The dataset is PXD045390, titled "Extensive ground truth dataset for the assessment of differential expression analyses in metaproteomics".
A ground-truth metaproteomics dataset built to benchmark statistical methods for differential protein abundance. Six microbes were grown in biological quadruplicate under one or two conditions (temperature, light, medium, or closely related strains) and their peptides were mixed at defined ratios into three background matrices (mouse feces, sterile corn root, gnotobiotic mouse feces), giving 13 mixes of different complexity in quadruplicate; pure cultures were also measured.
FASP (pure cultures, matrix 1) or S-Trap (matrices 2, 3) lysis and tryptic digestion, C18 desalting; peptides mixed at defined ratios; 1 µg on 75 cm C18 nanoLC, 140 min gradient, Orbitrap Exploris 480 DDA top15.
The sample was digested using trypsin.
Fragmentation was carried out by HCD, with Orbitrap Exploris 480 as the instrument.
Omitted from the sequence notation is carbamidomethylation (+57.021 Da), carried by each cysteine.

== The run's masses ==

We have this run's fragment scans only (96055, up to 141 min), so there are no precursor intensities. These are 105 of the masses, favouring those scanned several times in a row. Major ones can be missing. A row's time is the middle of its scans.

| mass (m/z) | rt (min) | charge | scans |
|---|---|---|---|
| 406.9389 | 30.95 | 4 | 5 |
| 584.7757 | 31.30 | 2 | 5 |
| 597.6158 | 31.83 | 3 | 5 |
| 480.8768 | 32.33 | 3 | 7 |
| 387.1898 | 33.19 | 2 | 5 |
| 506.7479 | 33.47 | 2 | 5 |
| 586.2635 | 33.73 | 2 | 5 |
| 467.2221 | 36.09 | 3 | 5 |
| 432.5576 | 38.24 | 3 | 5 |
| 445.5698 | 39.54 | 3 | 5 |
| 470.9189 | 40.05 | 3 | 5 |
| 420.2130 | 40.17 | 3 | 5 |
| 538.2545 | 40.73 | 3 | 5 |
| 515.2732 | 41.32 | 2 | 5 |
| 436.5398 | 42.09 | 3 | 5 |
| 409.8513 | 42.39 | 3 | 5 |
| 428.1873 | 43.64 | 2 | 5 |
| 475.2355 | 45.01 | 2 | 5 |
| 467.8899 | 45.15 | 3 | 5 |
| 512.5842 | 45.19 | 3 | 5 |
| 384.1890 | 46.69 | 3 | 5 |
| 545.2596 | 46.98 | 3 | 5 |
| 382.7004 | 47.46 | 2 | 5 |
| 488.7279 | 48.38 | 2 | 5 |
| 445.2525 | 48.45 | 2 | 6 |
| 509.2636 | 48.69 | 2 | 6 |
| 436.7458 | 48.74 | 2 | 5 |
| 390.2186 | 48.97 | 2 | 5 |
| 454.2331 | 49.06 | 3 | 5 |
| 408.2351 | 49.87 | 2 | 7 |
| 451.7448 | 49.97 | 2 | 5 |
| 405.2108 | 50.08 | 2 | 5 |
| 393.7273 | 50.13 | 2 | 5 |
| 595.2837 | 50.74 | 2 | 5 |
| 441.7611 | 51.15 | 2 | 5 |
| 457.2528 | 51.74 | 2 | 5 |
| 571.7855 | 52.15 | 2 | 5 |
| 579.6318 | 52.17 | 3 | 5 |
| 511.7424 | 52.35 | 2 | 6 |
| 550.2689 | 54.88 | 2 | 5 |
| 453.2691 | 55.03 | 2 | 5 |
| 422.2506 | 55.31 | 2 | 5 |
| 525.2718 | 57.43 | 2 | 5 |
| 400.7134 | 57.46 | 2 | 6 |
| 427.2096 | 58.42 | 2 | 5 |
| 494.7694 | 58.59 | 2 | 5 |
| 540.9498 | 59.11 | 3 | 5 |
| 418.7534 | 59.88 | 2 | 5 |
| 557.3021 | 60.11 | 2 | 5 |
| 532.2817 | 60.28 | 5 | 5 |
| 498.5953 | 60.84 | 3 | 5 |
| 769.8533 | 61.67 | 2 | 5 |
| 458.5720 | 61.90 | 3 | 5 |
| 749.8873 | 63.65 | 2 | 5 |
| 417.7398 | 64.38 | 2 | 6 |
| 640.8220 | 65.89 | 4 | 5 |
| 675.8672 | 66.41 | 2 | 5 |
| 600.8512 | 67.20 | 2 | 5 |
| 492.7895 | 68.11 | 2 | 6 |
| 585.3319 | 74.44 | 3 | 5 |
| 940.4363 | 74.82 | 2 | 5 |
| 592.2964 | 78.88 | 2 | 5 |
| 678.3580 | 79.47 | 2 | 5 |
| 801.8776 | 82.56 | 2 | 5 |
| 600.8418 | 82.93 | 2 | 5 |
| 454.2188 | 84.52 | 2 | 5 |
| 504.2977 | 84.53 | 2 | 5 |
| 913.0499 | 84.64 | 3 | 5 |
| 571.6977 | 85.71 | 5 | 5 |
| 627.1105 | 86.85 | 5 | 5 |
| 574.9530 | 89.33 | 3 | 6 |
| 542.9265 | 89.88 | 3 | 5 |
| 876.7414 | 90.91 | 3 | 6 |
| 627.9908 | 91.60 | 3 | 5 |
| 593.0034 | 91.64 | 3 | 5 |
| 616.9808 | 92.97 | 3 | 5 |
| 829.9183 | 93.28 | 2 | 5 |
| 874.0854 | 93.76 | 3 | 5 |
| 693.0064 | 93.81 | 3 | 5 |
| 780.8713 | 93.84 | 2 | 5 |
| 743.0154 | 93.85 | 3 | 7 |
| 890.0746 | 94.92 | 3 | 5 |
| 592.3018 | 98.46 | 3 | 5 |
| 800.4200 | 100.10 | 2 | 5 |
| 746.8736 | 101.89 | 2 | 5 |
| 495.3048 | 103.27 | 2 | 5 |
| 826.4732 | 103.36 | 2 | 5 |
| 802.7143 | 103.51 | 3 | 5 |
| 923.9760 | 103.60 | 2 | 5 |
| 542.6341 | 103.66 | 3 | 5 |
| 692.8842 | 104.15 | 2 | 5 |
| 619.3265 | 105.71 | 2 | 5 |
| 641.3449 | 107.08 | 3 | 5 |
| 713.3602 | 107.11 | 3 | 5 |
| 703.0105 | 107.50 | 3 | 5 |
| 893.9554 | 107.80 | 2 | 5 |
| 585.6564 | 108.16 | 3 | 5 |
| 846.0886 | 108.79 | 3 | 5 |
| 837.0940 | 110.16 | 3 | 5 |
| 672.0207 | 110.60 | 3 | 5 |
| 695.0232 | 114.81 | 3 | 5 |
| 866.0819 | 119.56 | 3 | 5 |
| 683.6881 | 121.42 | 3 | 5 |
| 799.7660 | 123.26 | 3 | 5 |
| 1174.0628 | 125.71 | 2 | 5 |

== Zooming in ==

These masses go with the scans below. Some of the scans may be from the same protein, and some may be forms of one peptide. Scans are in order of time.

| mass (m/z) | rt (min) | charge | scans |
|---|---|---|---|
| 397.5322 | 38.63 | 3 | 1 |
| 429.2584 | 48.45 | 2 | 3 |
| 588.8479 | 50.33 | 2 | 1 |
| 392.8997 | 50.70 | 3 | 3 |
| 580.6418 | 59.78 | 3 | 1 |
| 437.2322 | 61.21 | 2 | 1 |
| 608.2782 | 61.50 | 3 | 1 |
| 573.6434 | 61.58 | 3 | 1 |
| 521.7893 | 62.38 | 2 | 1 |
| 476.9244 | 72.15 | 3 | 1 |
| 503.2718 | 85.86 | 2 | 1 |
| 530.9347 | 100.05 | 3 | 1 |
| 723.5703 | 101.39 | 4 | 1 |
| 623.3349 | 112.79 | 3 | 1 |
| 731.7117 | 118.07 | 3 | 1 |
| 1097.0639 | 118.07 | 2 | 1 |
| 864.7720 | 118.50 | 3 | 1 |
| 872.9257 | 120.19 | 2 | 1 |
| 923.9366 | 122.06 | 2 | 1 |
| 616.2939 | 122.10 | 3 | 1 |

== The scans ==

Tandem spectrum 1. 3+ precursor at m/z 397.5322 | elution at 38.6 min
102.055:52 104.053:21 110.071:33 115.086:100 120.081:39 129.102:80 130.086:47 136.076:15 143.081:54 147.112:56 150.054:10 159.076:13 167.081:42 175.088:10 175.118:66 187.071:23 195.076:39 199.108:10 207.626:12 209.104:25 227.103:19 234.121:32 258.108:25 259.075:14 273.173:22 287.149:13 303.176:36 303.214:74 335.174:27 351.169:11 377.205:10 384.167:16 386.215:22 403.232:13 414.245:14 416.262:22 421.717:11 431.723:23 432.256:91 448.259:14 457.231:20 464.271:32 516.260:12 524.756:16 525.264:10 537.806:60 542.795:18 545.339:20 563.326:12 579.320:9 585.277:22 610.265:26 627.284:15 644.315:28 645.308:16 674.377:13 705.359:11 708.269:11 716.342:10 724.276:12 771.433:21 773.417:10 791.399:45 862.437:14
Suggested sequence: AAADAPDRFEK, probability 0.99
Ions assigned: E immonium 102.055 | a2 115.086 | F immonium 120.081 | y1-18 129.102 | y1-17 130.086 | b2 143.081 | y1 147.112 | int AAD 258.108 | y7^2+ 431.723 | y9^2+ 524.756 | y4 579.320 | y6 791.399 | y7 862.437

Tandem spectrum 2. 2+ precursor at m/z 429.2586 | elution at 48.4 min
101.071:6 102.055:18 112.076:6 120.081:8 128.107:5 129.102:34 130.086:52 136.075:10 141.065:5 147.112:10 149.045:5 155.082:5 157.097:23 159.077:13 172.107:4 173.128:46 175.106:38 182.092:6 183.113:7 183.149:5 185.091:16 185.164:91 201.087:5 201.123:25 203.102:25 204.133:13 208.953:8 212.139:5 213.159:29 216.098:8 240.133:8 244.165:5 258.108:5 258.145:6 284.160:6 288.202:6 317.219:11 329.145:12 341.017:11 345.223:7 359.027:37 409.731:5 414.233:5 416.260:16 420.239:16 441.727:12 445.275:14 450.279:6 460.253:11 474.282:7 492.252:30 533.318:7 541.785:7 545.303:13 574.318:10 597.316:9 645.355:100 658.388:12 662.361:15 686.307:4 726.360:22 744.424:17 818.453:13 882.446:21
Suggested sequence: LVAEGAIGK, probability 0.98
Ions assigned: E immonium 102.055 | y1-18 129.102 | y1-17 130.086 | y1 147.112 | a2 185.164 | y2 204.133 | b2 213.159 | int AEG 258.108 | y3 317.219 | int AEGA 329.145 | y5 445.275 | y6 574.318 | y7 645.355 | y8 744.424

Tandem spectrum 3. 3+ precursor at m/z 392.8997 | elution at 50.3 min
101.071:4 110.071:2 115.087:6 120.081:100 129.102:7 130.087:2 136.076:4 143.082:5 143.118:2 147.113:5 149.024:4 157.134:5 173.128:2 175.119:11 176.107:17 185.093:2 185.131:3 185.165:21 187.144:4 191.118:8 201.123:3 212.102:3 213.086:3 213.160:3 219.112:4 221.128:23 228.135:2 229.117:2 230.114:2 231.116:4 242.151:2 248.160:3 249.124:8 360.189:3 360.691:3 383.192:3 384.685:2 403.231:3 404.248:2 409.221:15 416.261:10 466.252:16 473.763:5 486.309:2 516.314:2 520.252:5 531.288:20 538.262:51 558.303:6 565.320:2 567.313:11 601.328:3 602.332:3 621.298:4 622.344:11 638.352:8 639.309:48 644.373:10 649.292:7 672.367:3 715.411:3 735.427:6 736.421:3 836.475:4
Suggested sequence: VIQTLGVGPHR, probability 0.90
Ions assigned: Q immonium 101.071 | H immonium 110.071 | y1 175.119 | a2 185.165 | b2 213.160 | y4 466.252 | y9-18^2+ 473.763 | y5 565.320 | y6 622.344 | y7 735.427 | y8 836.475

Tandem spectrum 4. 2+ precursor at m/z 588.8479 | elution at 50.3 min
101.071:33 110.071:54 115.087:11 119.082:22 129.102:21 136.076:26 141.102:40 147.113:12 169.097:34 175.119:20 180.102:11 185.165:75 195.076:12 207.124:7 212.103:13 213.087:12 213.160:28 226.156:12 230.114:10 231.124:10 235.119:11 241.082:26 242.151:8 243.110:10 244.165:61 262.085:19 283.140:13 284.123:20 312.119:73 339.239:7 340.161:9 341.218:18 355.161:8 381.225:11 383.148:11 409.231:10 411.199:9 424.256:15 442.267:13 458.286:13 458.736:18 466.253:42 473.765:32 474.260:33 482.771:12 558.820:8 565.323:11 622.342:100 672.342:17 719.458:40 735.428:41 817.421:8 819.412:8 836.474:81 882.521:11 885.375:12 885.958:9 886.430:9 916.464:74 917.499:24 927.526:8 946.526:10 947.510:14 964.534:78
The same neutral mass as scan 3, in a different charge state and at about the same time. Shared peaks include that scan's b2, y1, y4, y5, y6, y7 and y8.
Suggested sequence: VIQTLGVGPHR, probability 0.99
Ions assigned: Q immonium 101.071 | H immonium 110.071 | y1 175.119 | a2 185.165 | int PH-28 207.124 | int QT-18 212.103 | b2 213.160 | int QT 230.114 | int PH 235.119 | int IQ 242.151 | b3 341.218 | y3 409.231 | b4-18 424.256 | b4 442.267 | y4 466.253 | y9-18^2+ 473.765 | y9-17^2+ 474.260 | y9^2+ 482.771 | y5 565.323 | y6 622.342 | y7 735.428 | y8 836.474 | y9-18 946.526 | y9-17 947.510 | y9 964.534

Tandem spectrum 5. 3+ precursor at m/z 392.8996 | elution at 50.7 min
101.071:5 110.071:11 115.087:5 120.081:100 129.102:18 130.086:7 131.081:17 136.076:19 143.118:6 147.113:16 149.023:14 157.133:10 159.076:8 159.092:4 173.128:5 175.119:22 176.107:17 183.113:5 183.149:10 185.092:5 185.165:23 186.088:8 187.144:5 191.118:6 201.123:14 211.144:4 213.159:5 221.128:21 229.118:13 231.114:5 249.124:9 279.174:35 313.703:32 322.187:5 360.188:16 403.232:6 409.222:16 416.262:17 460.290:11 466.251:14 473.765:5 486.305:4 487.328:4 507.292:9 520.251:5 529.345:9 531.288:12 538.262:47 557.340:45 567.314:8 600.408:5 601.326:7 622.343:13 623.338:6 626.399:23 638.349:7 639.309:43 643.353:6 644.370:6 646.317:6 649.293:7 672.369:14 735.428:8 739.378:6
The same precursor as scan 3 and at about the same time. Recurring here: scan 3's b2, y1, y4, y6 and y7.
Suggested sequence: VIQTLGVGPHR, probability 0.90
Ions assigned: Q immonium 101.071 | H immonium 110.071 | y1 175.119 | a2 185.165 | b2 213.159 | y4 466.251 | y9-18^2+ 473.765 | y6 622.343 | y7 735.428

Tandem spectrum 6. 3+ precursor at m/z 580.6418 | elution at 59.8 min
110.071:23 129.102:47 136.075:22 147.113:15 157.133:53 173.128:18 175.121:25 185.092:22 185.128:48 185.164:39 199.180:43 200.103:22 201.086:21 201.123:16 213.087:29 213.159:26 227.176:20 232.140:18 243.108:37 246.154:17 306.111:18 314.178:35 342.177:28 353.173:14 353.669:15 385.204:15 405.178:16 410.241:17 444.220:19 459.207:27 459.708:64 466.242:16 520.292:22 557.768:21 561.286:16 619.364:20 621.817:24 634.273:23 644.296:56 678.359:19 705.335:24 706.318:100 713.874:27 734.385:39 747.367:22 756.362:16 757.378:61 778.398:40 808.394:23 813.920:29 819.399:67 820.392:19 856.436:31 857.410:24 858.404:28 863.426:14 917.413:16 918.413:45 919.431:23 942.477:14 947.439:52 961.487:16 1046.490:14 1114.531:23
Suggested sequence: LAEALKGEGHDVLMTR, probability 0.99
Ions assigned: H immonium 110.071 | a2 157.133 | y1 175.121 | b2 185.128 | b4 385.204 | y4 520.292 | y10^2+ 557.768 | b11^2+ 561.286 | y5 619.364 | y11^2+ 621.817 | y12^2+ 678.359 | y13^2+ 713.874 | y6 734.385 | y14^2+ 778.398 | y15^2+ 813.920 | y10 1114.531
Looks chimeric with: GTM(ox)VLAEPDGR/2 at m/z 581.28, with y2 232.140 | b3 306.111 | b4 405.178 | y4 444.220 | y6 644.296

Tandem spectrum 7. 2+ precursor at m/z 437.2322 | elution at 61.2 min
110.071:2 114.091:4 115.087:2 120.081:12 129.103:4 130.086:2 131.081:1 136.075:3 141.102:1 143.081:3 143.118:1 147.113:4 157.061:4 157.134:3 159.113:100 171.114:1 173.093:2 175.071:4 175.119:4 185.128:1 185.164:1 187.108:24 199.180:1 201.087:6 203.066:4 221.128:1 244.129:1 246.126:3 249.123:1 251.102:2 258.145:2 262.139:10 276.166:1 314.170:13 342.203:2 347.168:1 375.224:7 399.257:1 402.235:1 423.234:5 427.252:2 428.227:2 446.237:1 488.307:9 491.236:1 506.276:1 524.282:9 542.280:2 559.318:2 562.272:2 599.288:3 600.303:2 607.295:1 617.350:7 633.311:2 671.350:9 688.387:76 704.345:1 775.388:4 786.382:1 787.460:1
Suggested sequence: unidentified

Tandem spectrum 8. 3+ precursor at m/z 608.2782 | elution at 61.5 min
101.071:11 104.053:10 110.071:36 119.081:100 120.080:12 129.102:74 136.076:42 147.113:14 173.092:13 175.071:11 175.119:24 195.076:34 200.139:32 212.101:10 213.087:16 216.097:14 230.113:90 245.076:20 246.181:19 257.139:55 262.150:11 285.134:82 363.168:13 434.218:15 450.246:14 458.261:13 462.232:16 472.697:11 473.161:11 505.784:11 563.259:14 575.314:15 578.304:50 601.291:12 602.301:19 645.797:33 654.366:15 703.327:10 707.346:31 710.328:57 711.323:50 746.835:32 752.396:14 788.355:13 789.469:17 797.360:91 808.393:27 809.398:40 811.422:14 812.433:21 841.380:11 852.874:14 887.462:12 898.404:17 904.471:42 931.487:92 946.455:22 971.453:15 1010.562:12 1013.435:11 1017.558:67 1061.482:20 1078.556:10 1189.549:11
Suggested sequence: TQTAMTQDHVFEVCR, probability 0.99
Ions assigned: Q immonium 101.071 | M immonium 104.053 | H immonium 110.071 | F immonium 120.080 | y1 175.119 | b2-18 212.101 | b2-17 213.087 | b2 230.113 | y3 434.218 | y4 563.259 | y10^2+ 645.797 | y5 710.328 | y11^2+ 711.323 | y12^2+ 746.835 | y13-18^2+ 788.355 | y13^2+ 797.360 | y6 809.398 | y14-17^2+ 852.874 | y7 946.455 | y8 1061.482 | y9 1189.549
Looks chimeric with: AKLDTLLAESR/2 at m/z 608.85, with b2 200.139 | y2 262.150 | y4 462.232 | y5 575.314 | y8 904.471 | y9 1017.558

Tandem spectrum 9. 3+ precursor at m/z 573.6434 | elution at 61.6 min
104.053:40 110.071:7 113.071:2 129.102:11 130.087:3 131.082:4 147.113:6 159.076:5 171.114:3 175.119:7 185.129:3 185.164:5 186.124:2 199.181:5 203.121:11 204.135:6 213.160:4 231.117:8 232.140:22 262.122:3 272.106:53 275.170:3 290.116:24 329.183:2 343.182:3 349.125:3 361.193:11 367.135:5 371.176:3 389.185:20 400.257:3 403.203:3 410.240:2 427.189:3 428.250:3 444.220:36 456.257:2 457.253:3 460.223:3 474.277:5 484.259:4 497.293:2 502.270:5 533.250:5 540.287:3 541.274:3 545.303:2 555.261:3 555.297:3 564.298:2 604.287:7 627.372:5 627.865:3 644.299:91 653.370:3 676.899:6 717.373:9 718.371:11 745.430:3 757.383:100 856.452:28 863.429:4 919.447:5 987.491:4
Suggested sequence: NDHVEEVIRPALAAGK, probability 0.90
Ions assigned: H immonium 110.071 | y1-18 129.102 | y1-17 130.087 | y1 147.113 | y2-18 186.124 | y2 204.135 | y3 275.170 | y4-17 329.183 | b3-18 349.125 | b3 367.135 | y7 627.372 | y13^2+ 676.899 | y14^2+ 745.430
Looks chimeric with: GTMVLAEPDGR/2 at m/z 573.28, with b2 159.076 | y1 175.119 | y2 232.140 | b3 290.116 | b4 389.185 | y4 444.220 | b5 502.270 | y6 644.299 | y7 757.383 | y8 856.452 | y9 987.491

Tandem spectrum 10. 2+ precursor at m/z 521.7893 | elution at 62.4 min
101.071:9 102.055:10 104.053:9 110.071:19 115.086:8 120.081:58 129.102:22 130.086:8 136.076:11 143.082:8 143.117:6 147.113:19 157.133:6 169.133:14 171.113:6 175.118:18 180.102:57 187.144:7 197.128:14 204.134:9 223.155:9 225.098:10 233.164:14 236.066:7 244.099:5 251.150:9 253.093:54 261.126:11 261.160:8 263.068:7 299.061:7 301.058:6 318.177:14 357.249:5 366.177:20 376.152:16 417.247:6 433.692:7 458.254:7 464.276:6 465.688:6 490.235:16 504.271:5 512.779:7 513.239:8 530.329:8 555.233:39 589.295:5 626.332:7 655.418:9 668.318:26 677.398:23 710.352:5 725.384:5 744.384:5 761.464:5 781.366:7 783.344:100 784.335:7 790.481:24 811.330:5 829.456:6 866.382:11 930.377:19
Suggested sequence: DHLFLVNGK, probability 0.99
Ions assigned: H immonium 110.071 | F immonium 120.081 | y1-18 129.102 | y1-17 130.086 | y1 147.113 | y2 204.134 | a2 225.098 | b2 253.093 | y3 318.177 | b3 366.177 | y4 417.247 | y8^2+ 464.276 | p-18^2+ 512.779 | b4 513.239 | y5 530.329 | b5 626.332 | y6 677.398 | y7 790.481
Looks chimeric with: LM(ox)DIGCYR/2 at m/z 522.24, with y1 175.118 | b2 261.126 | b3 376.152 | y4 555.233 | y5 668.318 | y6 783.344 | y7 930.377

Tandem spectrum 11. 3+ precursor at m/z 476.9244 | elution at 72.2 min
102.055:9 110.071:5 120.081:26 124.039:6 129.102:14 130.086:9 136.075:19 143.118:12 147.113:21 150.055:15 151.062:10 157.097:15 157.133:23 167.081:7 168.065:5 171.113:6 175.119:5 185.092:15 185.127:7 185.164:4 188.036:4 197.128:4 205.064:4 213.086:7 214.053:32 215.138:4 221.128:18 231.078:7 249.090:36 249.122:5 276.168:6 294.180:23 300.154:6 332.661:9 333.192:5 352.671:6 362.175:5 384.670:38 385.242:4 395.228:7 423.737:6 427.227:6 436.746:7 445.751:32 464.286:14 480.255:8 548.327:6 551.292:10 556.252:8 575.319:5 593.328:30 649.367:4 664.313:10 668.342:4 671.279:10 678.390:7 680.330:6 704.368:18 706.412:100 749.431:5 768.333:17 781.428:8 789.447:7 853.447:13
Suggested sequence: HVLLSGAAEAFGTR, probability 0.90
Ions assigned: E immonium 102.055 | H immonium 110.071 | F immonium 120.081 | y1 175.119 | y2 276.168 | y3 333.192 | y4 480.255 | y5 551.292 | b7 678.390 | y6 680.330 | b8 749.431
Looks chimeric with: TM(ox)IEGIFK/2 at m/z 477.75, with y1 147.113 | b2 249.090 | y2 294.180 | b3 362.175 | y4 464.286 | y5 593.328 | y6 706.412 | y7 853.447

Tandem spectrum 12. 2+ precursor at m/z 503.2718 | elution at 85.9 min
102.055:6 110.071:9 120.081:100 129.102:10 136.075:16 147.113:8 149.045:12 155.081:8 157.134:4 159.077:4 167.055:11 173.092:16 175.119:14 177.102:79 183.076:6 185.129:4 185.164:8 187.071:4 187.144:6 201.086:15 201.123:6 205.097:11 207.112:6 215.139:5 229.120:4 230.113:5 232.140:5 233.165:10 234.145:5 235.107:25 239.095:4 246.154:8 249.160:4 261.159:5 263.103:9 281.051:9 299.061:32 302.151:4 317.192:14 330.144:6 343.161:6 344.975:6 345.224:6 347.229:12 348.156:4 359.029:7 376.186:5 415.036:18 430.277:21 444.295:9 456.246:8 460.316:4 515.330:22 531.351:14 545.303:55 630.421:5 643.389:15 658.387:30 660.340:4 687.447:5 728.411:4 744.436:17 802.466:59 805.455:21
Suggested sequence: EAFLDIAAR, probability 0.99
Ions assigned: a1 102.055 | F immonium 120.081 | a2 173.092 | y1 175.119 | b2-18 183.076 | b2 201.086 | y2 246.154 | y3 317.192 | b3-18 330.144 | b3 348.156 | int FLD 376.186 | y4 430.277 | y5 545.303 | y6 658.387 | y7 805.455

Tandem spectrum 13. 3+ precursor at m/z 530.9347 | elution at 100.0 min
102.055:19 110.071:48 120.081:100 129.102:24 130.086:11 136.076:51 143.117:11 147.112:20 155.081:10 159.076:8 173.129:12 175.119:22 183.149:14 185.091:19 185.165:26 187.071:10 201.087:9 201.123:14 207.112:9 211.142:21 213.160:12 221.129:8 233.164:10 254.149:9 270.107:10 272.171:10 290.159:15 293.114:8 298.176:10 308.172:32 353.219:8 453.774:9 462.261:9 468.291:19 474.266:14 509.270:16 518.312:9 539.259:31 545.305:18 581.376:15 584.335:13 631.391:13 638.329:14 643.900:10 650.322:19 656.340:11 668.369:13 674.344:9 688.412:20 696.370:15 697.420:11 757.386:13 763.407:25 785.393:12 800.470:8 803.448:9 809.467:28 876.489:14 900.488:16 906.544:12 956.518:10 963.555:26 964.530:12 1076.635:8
Suggested sequence: unassigned

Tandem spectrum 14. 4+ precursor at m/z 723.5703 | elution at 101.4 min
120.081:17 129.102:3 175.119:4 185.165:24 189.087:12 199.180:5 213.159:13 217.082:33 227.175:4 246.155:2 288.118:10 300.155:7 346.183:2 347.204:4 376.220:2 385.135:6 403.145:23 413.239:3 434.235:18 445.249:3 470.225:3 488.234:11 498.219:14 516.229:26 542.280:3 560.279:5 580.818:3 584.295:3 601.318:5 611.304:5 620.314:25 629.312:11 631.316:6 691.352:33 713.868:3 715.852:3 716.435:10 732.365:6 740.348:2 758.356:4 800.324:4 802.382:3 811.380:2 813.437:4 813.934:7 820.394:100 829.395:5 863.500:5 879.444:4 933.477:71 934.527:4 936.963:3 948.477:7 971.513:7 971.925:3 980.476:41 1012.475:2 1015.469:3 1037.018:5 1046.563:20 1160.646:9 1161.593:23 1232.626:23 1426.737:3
Suggested sequence: EMTHIDCSGEKLDYFDAFTADVGNR, probability 0.90
Ions assigned: F immonium 120.081 | y1 175.119 | y3 346.183 | y4 445.249 | y5 560.279 | y6 631.316 | y7 732.365 | y14^2+ 802.382

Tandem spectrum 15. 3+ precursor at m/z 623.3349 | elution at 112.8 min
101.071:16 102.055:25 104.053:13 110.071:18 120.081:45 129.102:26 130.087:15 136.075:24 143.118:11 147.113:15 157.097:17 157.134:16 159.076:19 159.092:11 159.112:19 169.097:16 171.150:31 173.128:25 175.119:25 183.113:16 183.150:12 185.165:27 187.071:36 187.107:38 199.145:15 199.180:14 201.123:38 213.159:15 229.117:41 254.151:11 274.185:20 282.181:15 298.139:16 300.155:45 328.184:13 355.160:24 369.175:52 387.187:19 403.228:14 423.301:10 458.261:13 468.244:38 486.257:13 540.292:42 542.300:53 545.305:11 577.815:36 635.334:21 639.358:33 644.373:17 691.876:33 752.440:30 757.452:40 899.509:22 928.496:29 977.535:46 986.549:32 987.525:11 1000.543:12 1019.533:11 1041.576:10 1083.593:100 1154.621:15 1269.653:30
Suggested sequence: ADLSVIDAPSFLVHEVR, probability 0.99
Ions assigned: E immonium 102.055 | H immonium 110.071 | F immonium 120.081 | a2 159.076 | int SV-28 159.112 | int AP 169.097 | int LS-28 173.128 | y1 175.119 | int LS-18 183.113 | int VI-28 185.165 | b2 187.071 | int SV 187.107 | int LS 201.123 | int VI 213.159 | int DL 229.117 | y2 274.185 | b3 300.155 | int VID 328.184 | b4-18 369.175 | b4 387.187 | y3 403.228 | a5 458.261 | b5-18 468.244 | b5 486.257 | y4 540.292 | y9^2+ 542.300 | y10^2+ 577.815 | y11^2+ 635.334 | y5 639.358 | y12^2+ 691.876 | y6 752.440 | y7 899.509 | y8 986.549 | y9 1083.593 | y10 1154.621 | y11 1269.653
Looks chimeric with: GVIGYLVEGLAR/2 at m/z 623.86, with b2 157.097 | y5 545.305 | y6 644.373 | y7 757.452 | y9 977.535

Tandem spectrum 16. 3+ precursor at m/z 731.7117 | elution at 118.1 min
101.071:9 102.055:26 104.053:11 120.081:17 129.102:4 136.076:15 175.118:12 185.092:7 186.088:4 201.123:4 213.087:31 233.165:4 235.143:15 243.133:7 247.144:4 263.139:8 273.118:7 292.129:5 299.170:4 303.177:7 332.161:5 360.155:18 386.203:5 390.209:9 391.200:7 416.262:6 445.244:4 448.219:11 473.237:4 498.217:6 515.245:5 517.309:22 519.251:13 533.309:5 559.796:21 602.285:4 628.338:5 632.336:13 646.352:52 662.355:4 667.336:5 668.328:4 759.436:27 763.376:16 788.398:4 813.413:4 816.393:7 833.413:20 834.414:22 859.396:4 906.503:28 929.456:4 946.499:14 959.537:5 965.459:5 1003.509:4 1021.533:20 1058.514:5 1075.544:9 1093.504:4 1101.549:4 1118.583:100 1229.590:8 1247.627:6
Suggested sequence: VYQGITGNLEPDFIETLQR, probability 0.50; alternatively VYQGITGNIEPDFIETLQR, probability 0.50
I/L variants: identical fragment masses.
Ions assigned for the first candidate: Q immonium 101.071 | E immonium 102.055 | F immonium 120.081 | Y immonium 136.076 | y1 175.118 | int PD-28 185.092 | int QG 186.088 | int PD 213.087 | a2 235.143 | int LE 243.133 | b2 263.139 | int TGN 273.118 | int YQ 292.129 | int QGI 299.170 | y2 303.177 | int PDF 360.155 | int ITGN 386.203 | b3 391.200 | y3 416.262 | y7-17^2+ 445.244 | b4 448.219 | int PDFI 473.237 | y4 517.309 | y9^2+ 559.796 | int PDFIE 602.285 | y5-18 628.338 | y5 646.352 | b6 662.355 | y6 759.436 | b8-17 816.393 | b8 833.413 | y7 906.503 | b9 946.499 | y8 1021.533 | b10-17 1058.514 | b10 1075.544 | y9-17 1101.549 | y9 1118.583 | y10 1247.627
Looks chimeric with: MKDLNAADIEGAMAMIEGSAR/3 at m/z 732.01, with y4 390.209 | y5 519.251 | y6 632.336 | y7 763.376 | y8 834.414 | b8 859.396 | y9 965.459 | b12 1229.590

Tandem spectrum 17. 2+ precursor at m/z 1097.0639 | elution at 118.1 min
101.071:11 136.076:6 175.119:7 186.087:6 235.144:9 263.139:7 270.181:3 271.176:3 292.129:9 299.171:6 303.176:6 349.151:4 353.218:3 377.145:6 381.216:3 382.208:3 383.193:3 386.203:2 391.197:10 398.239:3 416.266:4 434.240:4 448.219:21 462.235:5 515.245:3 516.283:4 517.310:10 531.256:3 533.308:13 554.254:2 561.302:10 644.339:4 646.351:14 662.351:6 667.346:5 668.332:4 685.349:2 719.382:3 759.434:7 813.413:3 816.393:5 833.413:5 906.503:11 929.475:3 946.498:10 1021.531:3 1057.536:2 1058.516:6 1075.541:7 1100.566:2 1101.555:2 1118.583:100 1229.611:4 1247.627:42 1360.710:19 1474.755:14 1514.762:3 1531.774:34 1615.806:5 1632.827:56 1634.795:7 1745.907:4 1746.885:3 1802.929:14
Suggested sequence: VYQGITGNLEPDFIETLQR, probability 0.50; alternatively VYQGITGNIEPDFIETLQR, probability 0.50
I/L variants: identical fragment masses.
Ions assigned for the first candidate: Q immonium 101.071 | Y immonium 136.076 | y1 175.119 | int QG 186.087 | a2 235.144 | b2 263.139 | int YQ 292.129 | int QGI 299.171 | y2 303.176 | int YQG 349.151 | int ITGN 386.203 | b3 391.197 | y3 416.266 | b4 448.219 | int YQGI 462.235 | y4 517.310 | a5 533.308 | b5 561.302 | b6-18 644.339 | y5 646.351 | b6 662.351 | y6 759.434 | b8-17 816.393 | b8 833.413 | y7 906.503 | b9-17 929.475 | b9 946.498 | y8 1021.531 | b10-18 1057.536 | b10-17 1058.516 | b10 1075.541 | y9-18 1100.566 | y9-17 1101.555 | y9 1118.583 | y10-18 1229.611 | y10 1247.627 | y11 1360.710 | y12 1474.755 | y13 1531.774 | y14-17 1615.806 | y14 1632.827 | y15 1745.907 | y16 1802.929

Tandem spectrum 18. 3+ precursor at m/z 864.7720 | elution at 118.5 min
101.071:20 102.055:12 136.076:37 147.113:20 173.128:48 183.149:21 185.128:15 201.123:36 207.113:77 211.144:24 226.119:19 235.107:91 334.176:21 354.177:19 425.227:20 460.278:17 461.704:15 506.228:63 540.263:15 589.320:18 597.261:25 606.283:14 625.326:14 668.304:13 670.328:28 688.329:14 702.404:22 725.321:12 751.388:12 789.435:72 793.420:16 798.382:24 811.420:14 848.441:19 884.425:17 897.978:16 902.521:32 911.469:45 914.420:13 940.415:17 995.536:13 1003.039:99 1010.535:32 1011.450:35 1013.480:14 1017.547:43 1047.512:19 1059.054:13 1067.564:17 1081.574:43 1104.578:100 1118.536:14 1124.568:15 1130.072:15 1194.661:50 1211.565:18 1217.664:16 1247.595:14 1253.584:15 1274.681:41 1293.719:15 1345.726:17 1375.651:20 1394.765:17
Suggested sequence: not identified
Seems to contain ions of: TVPQQAGDAGSQALEPLVDDATVLAVIQGHSNQK/4 at m/z 865.20, with y1 147.113 | b2 201.123 | b6 625.326 | y6 670.328 | y7 798.382 | y8 911.469 | y9 1010.535 | y10 1081.574 | y11 1194.661 | b13 1211.565 | y12 1293.719

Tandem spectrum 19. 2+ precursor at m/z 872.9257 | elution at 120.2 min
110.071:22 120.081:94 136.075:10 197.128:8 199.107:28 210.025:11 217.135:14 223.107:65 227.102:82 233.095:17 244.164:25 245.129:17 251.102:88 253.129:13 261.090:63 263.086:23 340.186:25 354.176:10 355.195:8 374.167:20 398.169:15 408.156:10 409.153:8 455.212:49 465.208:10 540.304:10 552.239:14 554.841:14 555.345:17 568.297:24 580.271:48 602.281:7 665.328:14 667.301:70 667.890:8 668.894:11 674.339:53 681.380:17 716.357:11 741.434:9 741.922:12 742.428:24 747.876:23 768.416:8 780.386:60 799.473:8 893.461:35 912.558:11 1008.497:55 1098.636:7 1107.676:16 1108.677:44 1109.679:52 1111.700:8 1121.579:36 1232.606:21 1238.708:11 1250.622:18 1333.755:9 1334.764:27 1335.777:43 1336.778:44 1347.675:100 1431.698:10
Suggested sequence: SYFPELDIISPETHP, probability 0.99
Ions assigned: H immonium 110.071 | F immonium 120.081 | Y immonium 136.075 | int PE-28 199.107 | int FP-28 217.135 | a2 223.107 | int PE 227.102 | int FP 245.129 | b2 251.102 | y2 253.129 | int PEL 340.186 | y3 354.176 | int FPE 374.167 | b3 398.169 | int PELD 455.212 | y4-18 465.208 | int PELDI 568.297 | y5 580.271 | y6 667.301 | y12^2+ 674.339 | int PELDII 681.380 | y13^2+ 747.876 | y7 780.386 | y9 1008.497 | y10 1121.579 | y11-18 1232.606 | y11 1250.622 | y12 1347.675

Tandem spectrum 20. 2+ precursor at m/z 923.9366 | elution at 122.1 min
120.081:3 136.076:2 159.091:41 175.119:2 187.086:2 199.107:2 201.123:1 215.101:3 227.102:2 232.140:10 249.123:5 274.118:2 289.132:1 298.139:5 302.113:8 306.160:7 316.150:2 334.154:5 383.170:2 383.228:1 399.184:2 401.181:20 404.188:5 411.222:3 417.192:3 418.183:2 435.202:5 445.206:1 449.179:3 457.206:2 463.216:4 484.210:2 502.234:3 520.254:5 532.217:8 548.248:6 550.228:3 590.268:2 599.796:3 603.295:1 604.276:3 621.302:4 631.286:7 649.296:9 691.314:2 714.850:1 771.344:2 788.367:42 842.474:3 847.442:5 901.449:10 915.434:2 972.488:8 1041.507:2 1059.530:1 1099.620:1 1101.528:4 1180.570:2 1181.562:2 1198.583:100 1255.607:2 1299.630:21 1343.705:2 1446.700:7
Suggested sequence: VDWFTPEALPTWGDGR, probability 0.99
Ions assigned: F immonium 120.081 | W immonium 159.091 | y1 175.119 | int TP 199.107 | b2 215.101 | int PE 227.102 | y2 232.140 | int FT 249.123 | int DW-28 274.118 | int PEA 298.139 | int DW 302.113 | int WF-28 306.160 | int WF 334.154 | b3-18 383.170 | int ALPT 383.228 | int TPEA 399.184 | b3 401.181 | y4 404.188 | int PEAL 411.222 | int WFT-18 417.192 | int WFT 435.202 | int DWF 449.179 | a4 520.254 | b4 548.248 | int DWFT 550.228 | y5 590.268 | y11^2+ 599.796 | a5 621.302 | b5-18 631.286 | b5 649.296 | y6 691.314 | y13-18^2+ 714.850 | y7-17 771.344 | y7 788.367 | y8 901.449 | p-17^2+ 915.434 | y9 972.488 | b9-18 1041.507 | y10 1101.528 | y11-18 1180.570 | y11-17 1181.562 | y11 1198.583 | y12 1299.630 | y13 1446.700

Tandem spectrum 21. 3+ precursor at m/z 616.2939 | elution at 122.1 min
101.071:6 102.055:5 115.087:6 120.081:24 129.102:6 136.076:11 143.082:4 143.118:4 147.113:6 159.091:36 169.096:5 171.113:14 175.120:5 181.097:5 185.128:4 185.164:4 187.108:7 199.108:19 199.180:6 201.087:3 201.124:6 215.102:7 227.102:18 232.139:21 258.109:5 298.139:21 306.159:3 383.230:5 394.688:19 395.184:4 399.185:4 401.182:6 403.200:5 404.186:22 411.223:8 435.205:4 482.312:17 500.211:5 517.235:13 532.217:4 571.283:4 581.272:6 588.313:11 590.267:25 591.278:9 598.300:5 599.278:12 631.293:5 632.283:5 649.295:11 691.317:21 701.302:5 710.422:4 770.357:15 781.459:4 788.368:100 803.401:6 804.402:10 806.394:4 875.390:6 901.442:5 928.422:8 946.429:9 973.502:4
Same neutral mass as scan 20, in a different charge state and at about the same time. Shared peaks include scan 20's b5, y1, y2, y4, y5, y6, y7 and y8.
Suggested sequence: VDWFTPEALPTWGDGR, probability 0.99
Ions assigned: E immonium 102.055 | F immonium 120.081 | W immonium 159.091 | int TP-28 171.113 | y1 175.120 | int TP-18 181.097 | int AL 185.128 | a2 187.108 | int TP 199.108 | int EA 201.087 | b2 215.102 | int PE 227.102 | y2 232.139 | int PEA 298.139 | int ALPT 383.230 | y7^2+ 394.688 | int TPEA 399.185 | b3 401.182 | y4 404.186 | int PEAL 411.223 | int WFT 435.205 | y5 590.267 | y11-17^2+ 591.278 | b5-18 631.293 | b5 649.295 | y6 691.317 | y7-18 770.357 | y7 788.368 | b7 875.390 | y8 901.442 | b8-18 928.422 | b8 946.429

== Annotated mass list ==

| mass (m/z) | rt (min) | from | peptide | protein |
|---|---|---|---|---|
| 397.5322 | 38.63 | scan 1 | AAADAPDRFEK | tmk |
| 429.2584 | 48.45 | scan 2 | LVAEGAIGK | GFO/IDH/MocA family oxidoreductase (Q1M8E5) |
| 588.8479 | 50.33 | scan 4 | VIQTLGVGPHR | GFO/IDH/MocA family oxidoreductase (Q1M8E5) |
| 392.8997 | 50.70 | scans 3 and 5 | VIQTLGVGPHR | GFO/IDH/MocA family oxidoreductase (Q1M8E5) |
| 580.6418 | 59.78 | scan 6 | LAEALKGEGHDVLMTR | tmk |
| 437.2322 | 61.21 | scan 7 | unknown | - |
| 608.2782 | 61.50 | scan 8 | TQTAMTQDHVFEVCR | GFO/IDH/MocA family oxidoreductase (Q1M8E5) |
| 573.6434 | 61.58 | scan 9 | NDHVEEVIRPALAAGK | tmk |
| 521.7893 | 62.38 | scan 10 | DHLFLVNGK | GFO/IDH/MocA family oxidoreductase (Q1M8E5) |
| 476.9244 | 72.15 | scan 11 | HVLLSGAAEAFGTR | tmk |
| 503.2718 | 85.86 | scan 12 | EAFLDIAAR | tmk |
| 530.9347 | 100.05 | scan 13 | unknown | - |
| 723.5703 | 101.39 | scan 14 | EMTHIDCSGEKLDYFDAFTADVGNR | GFO/IDH/MocA family oxidoreductase (Q1M8E5) |
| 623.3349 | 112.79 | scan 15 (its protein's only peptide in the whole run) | ADLSVIDAPSFLVHEVR | Phosphoesterase/regulator (Q1M618) (rests on one peptide) |
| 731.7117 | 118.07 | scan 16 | VYQGITGNLEPDFIETLQR (I or L uncertain) | tmk |
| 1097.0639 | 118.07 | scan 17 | VYQGITGNLEPDFIETLQR (I or L uncertain) | tmk |
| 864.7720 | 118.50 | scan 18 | unknown | - |
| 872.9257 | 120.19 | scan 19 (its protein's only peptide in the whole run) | SYFPELDIISPETHP | PIN domain-containing protein (Q1MC54) (rests on one peptide) |
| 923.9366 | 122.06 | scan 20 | VDWFTPEALPTWGDGR | GFO/IDH/MocA family oxidoreductase (Q1M8E5) |
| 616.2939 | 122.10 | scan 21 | VDWFTPEALPTWGDGR | GFO/IDH/MocA family oxidoreductase (Q1M8E5) |

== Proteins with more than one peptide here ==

- Scans 1, 6, 9, 11, 12, 16 and 17: 6 peptides of Thymidylate kinase (tmk, Q1MGF8, Rhizobium johnstonii). These scans cover residues 26-41, 54-67, 78-93, 106-124, 153-163 and 174-182 of its 226 residues.
- Scans 2, 3, 4, 5, 8, 10, 14, 20 and 21: 6 peptides of GFO/IDH/MocA family oxidoreductase (pRL90297, Q1M8E5, Rhizobium johnstonii). These scans cover residues 137-156, 233-248 and 273-321 of its 336 residues.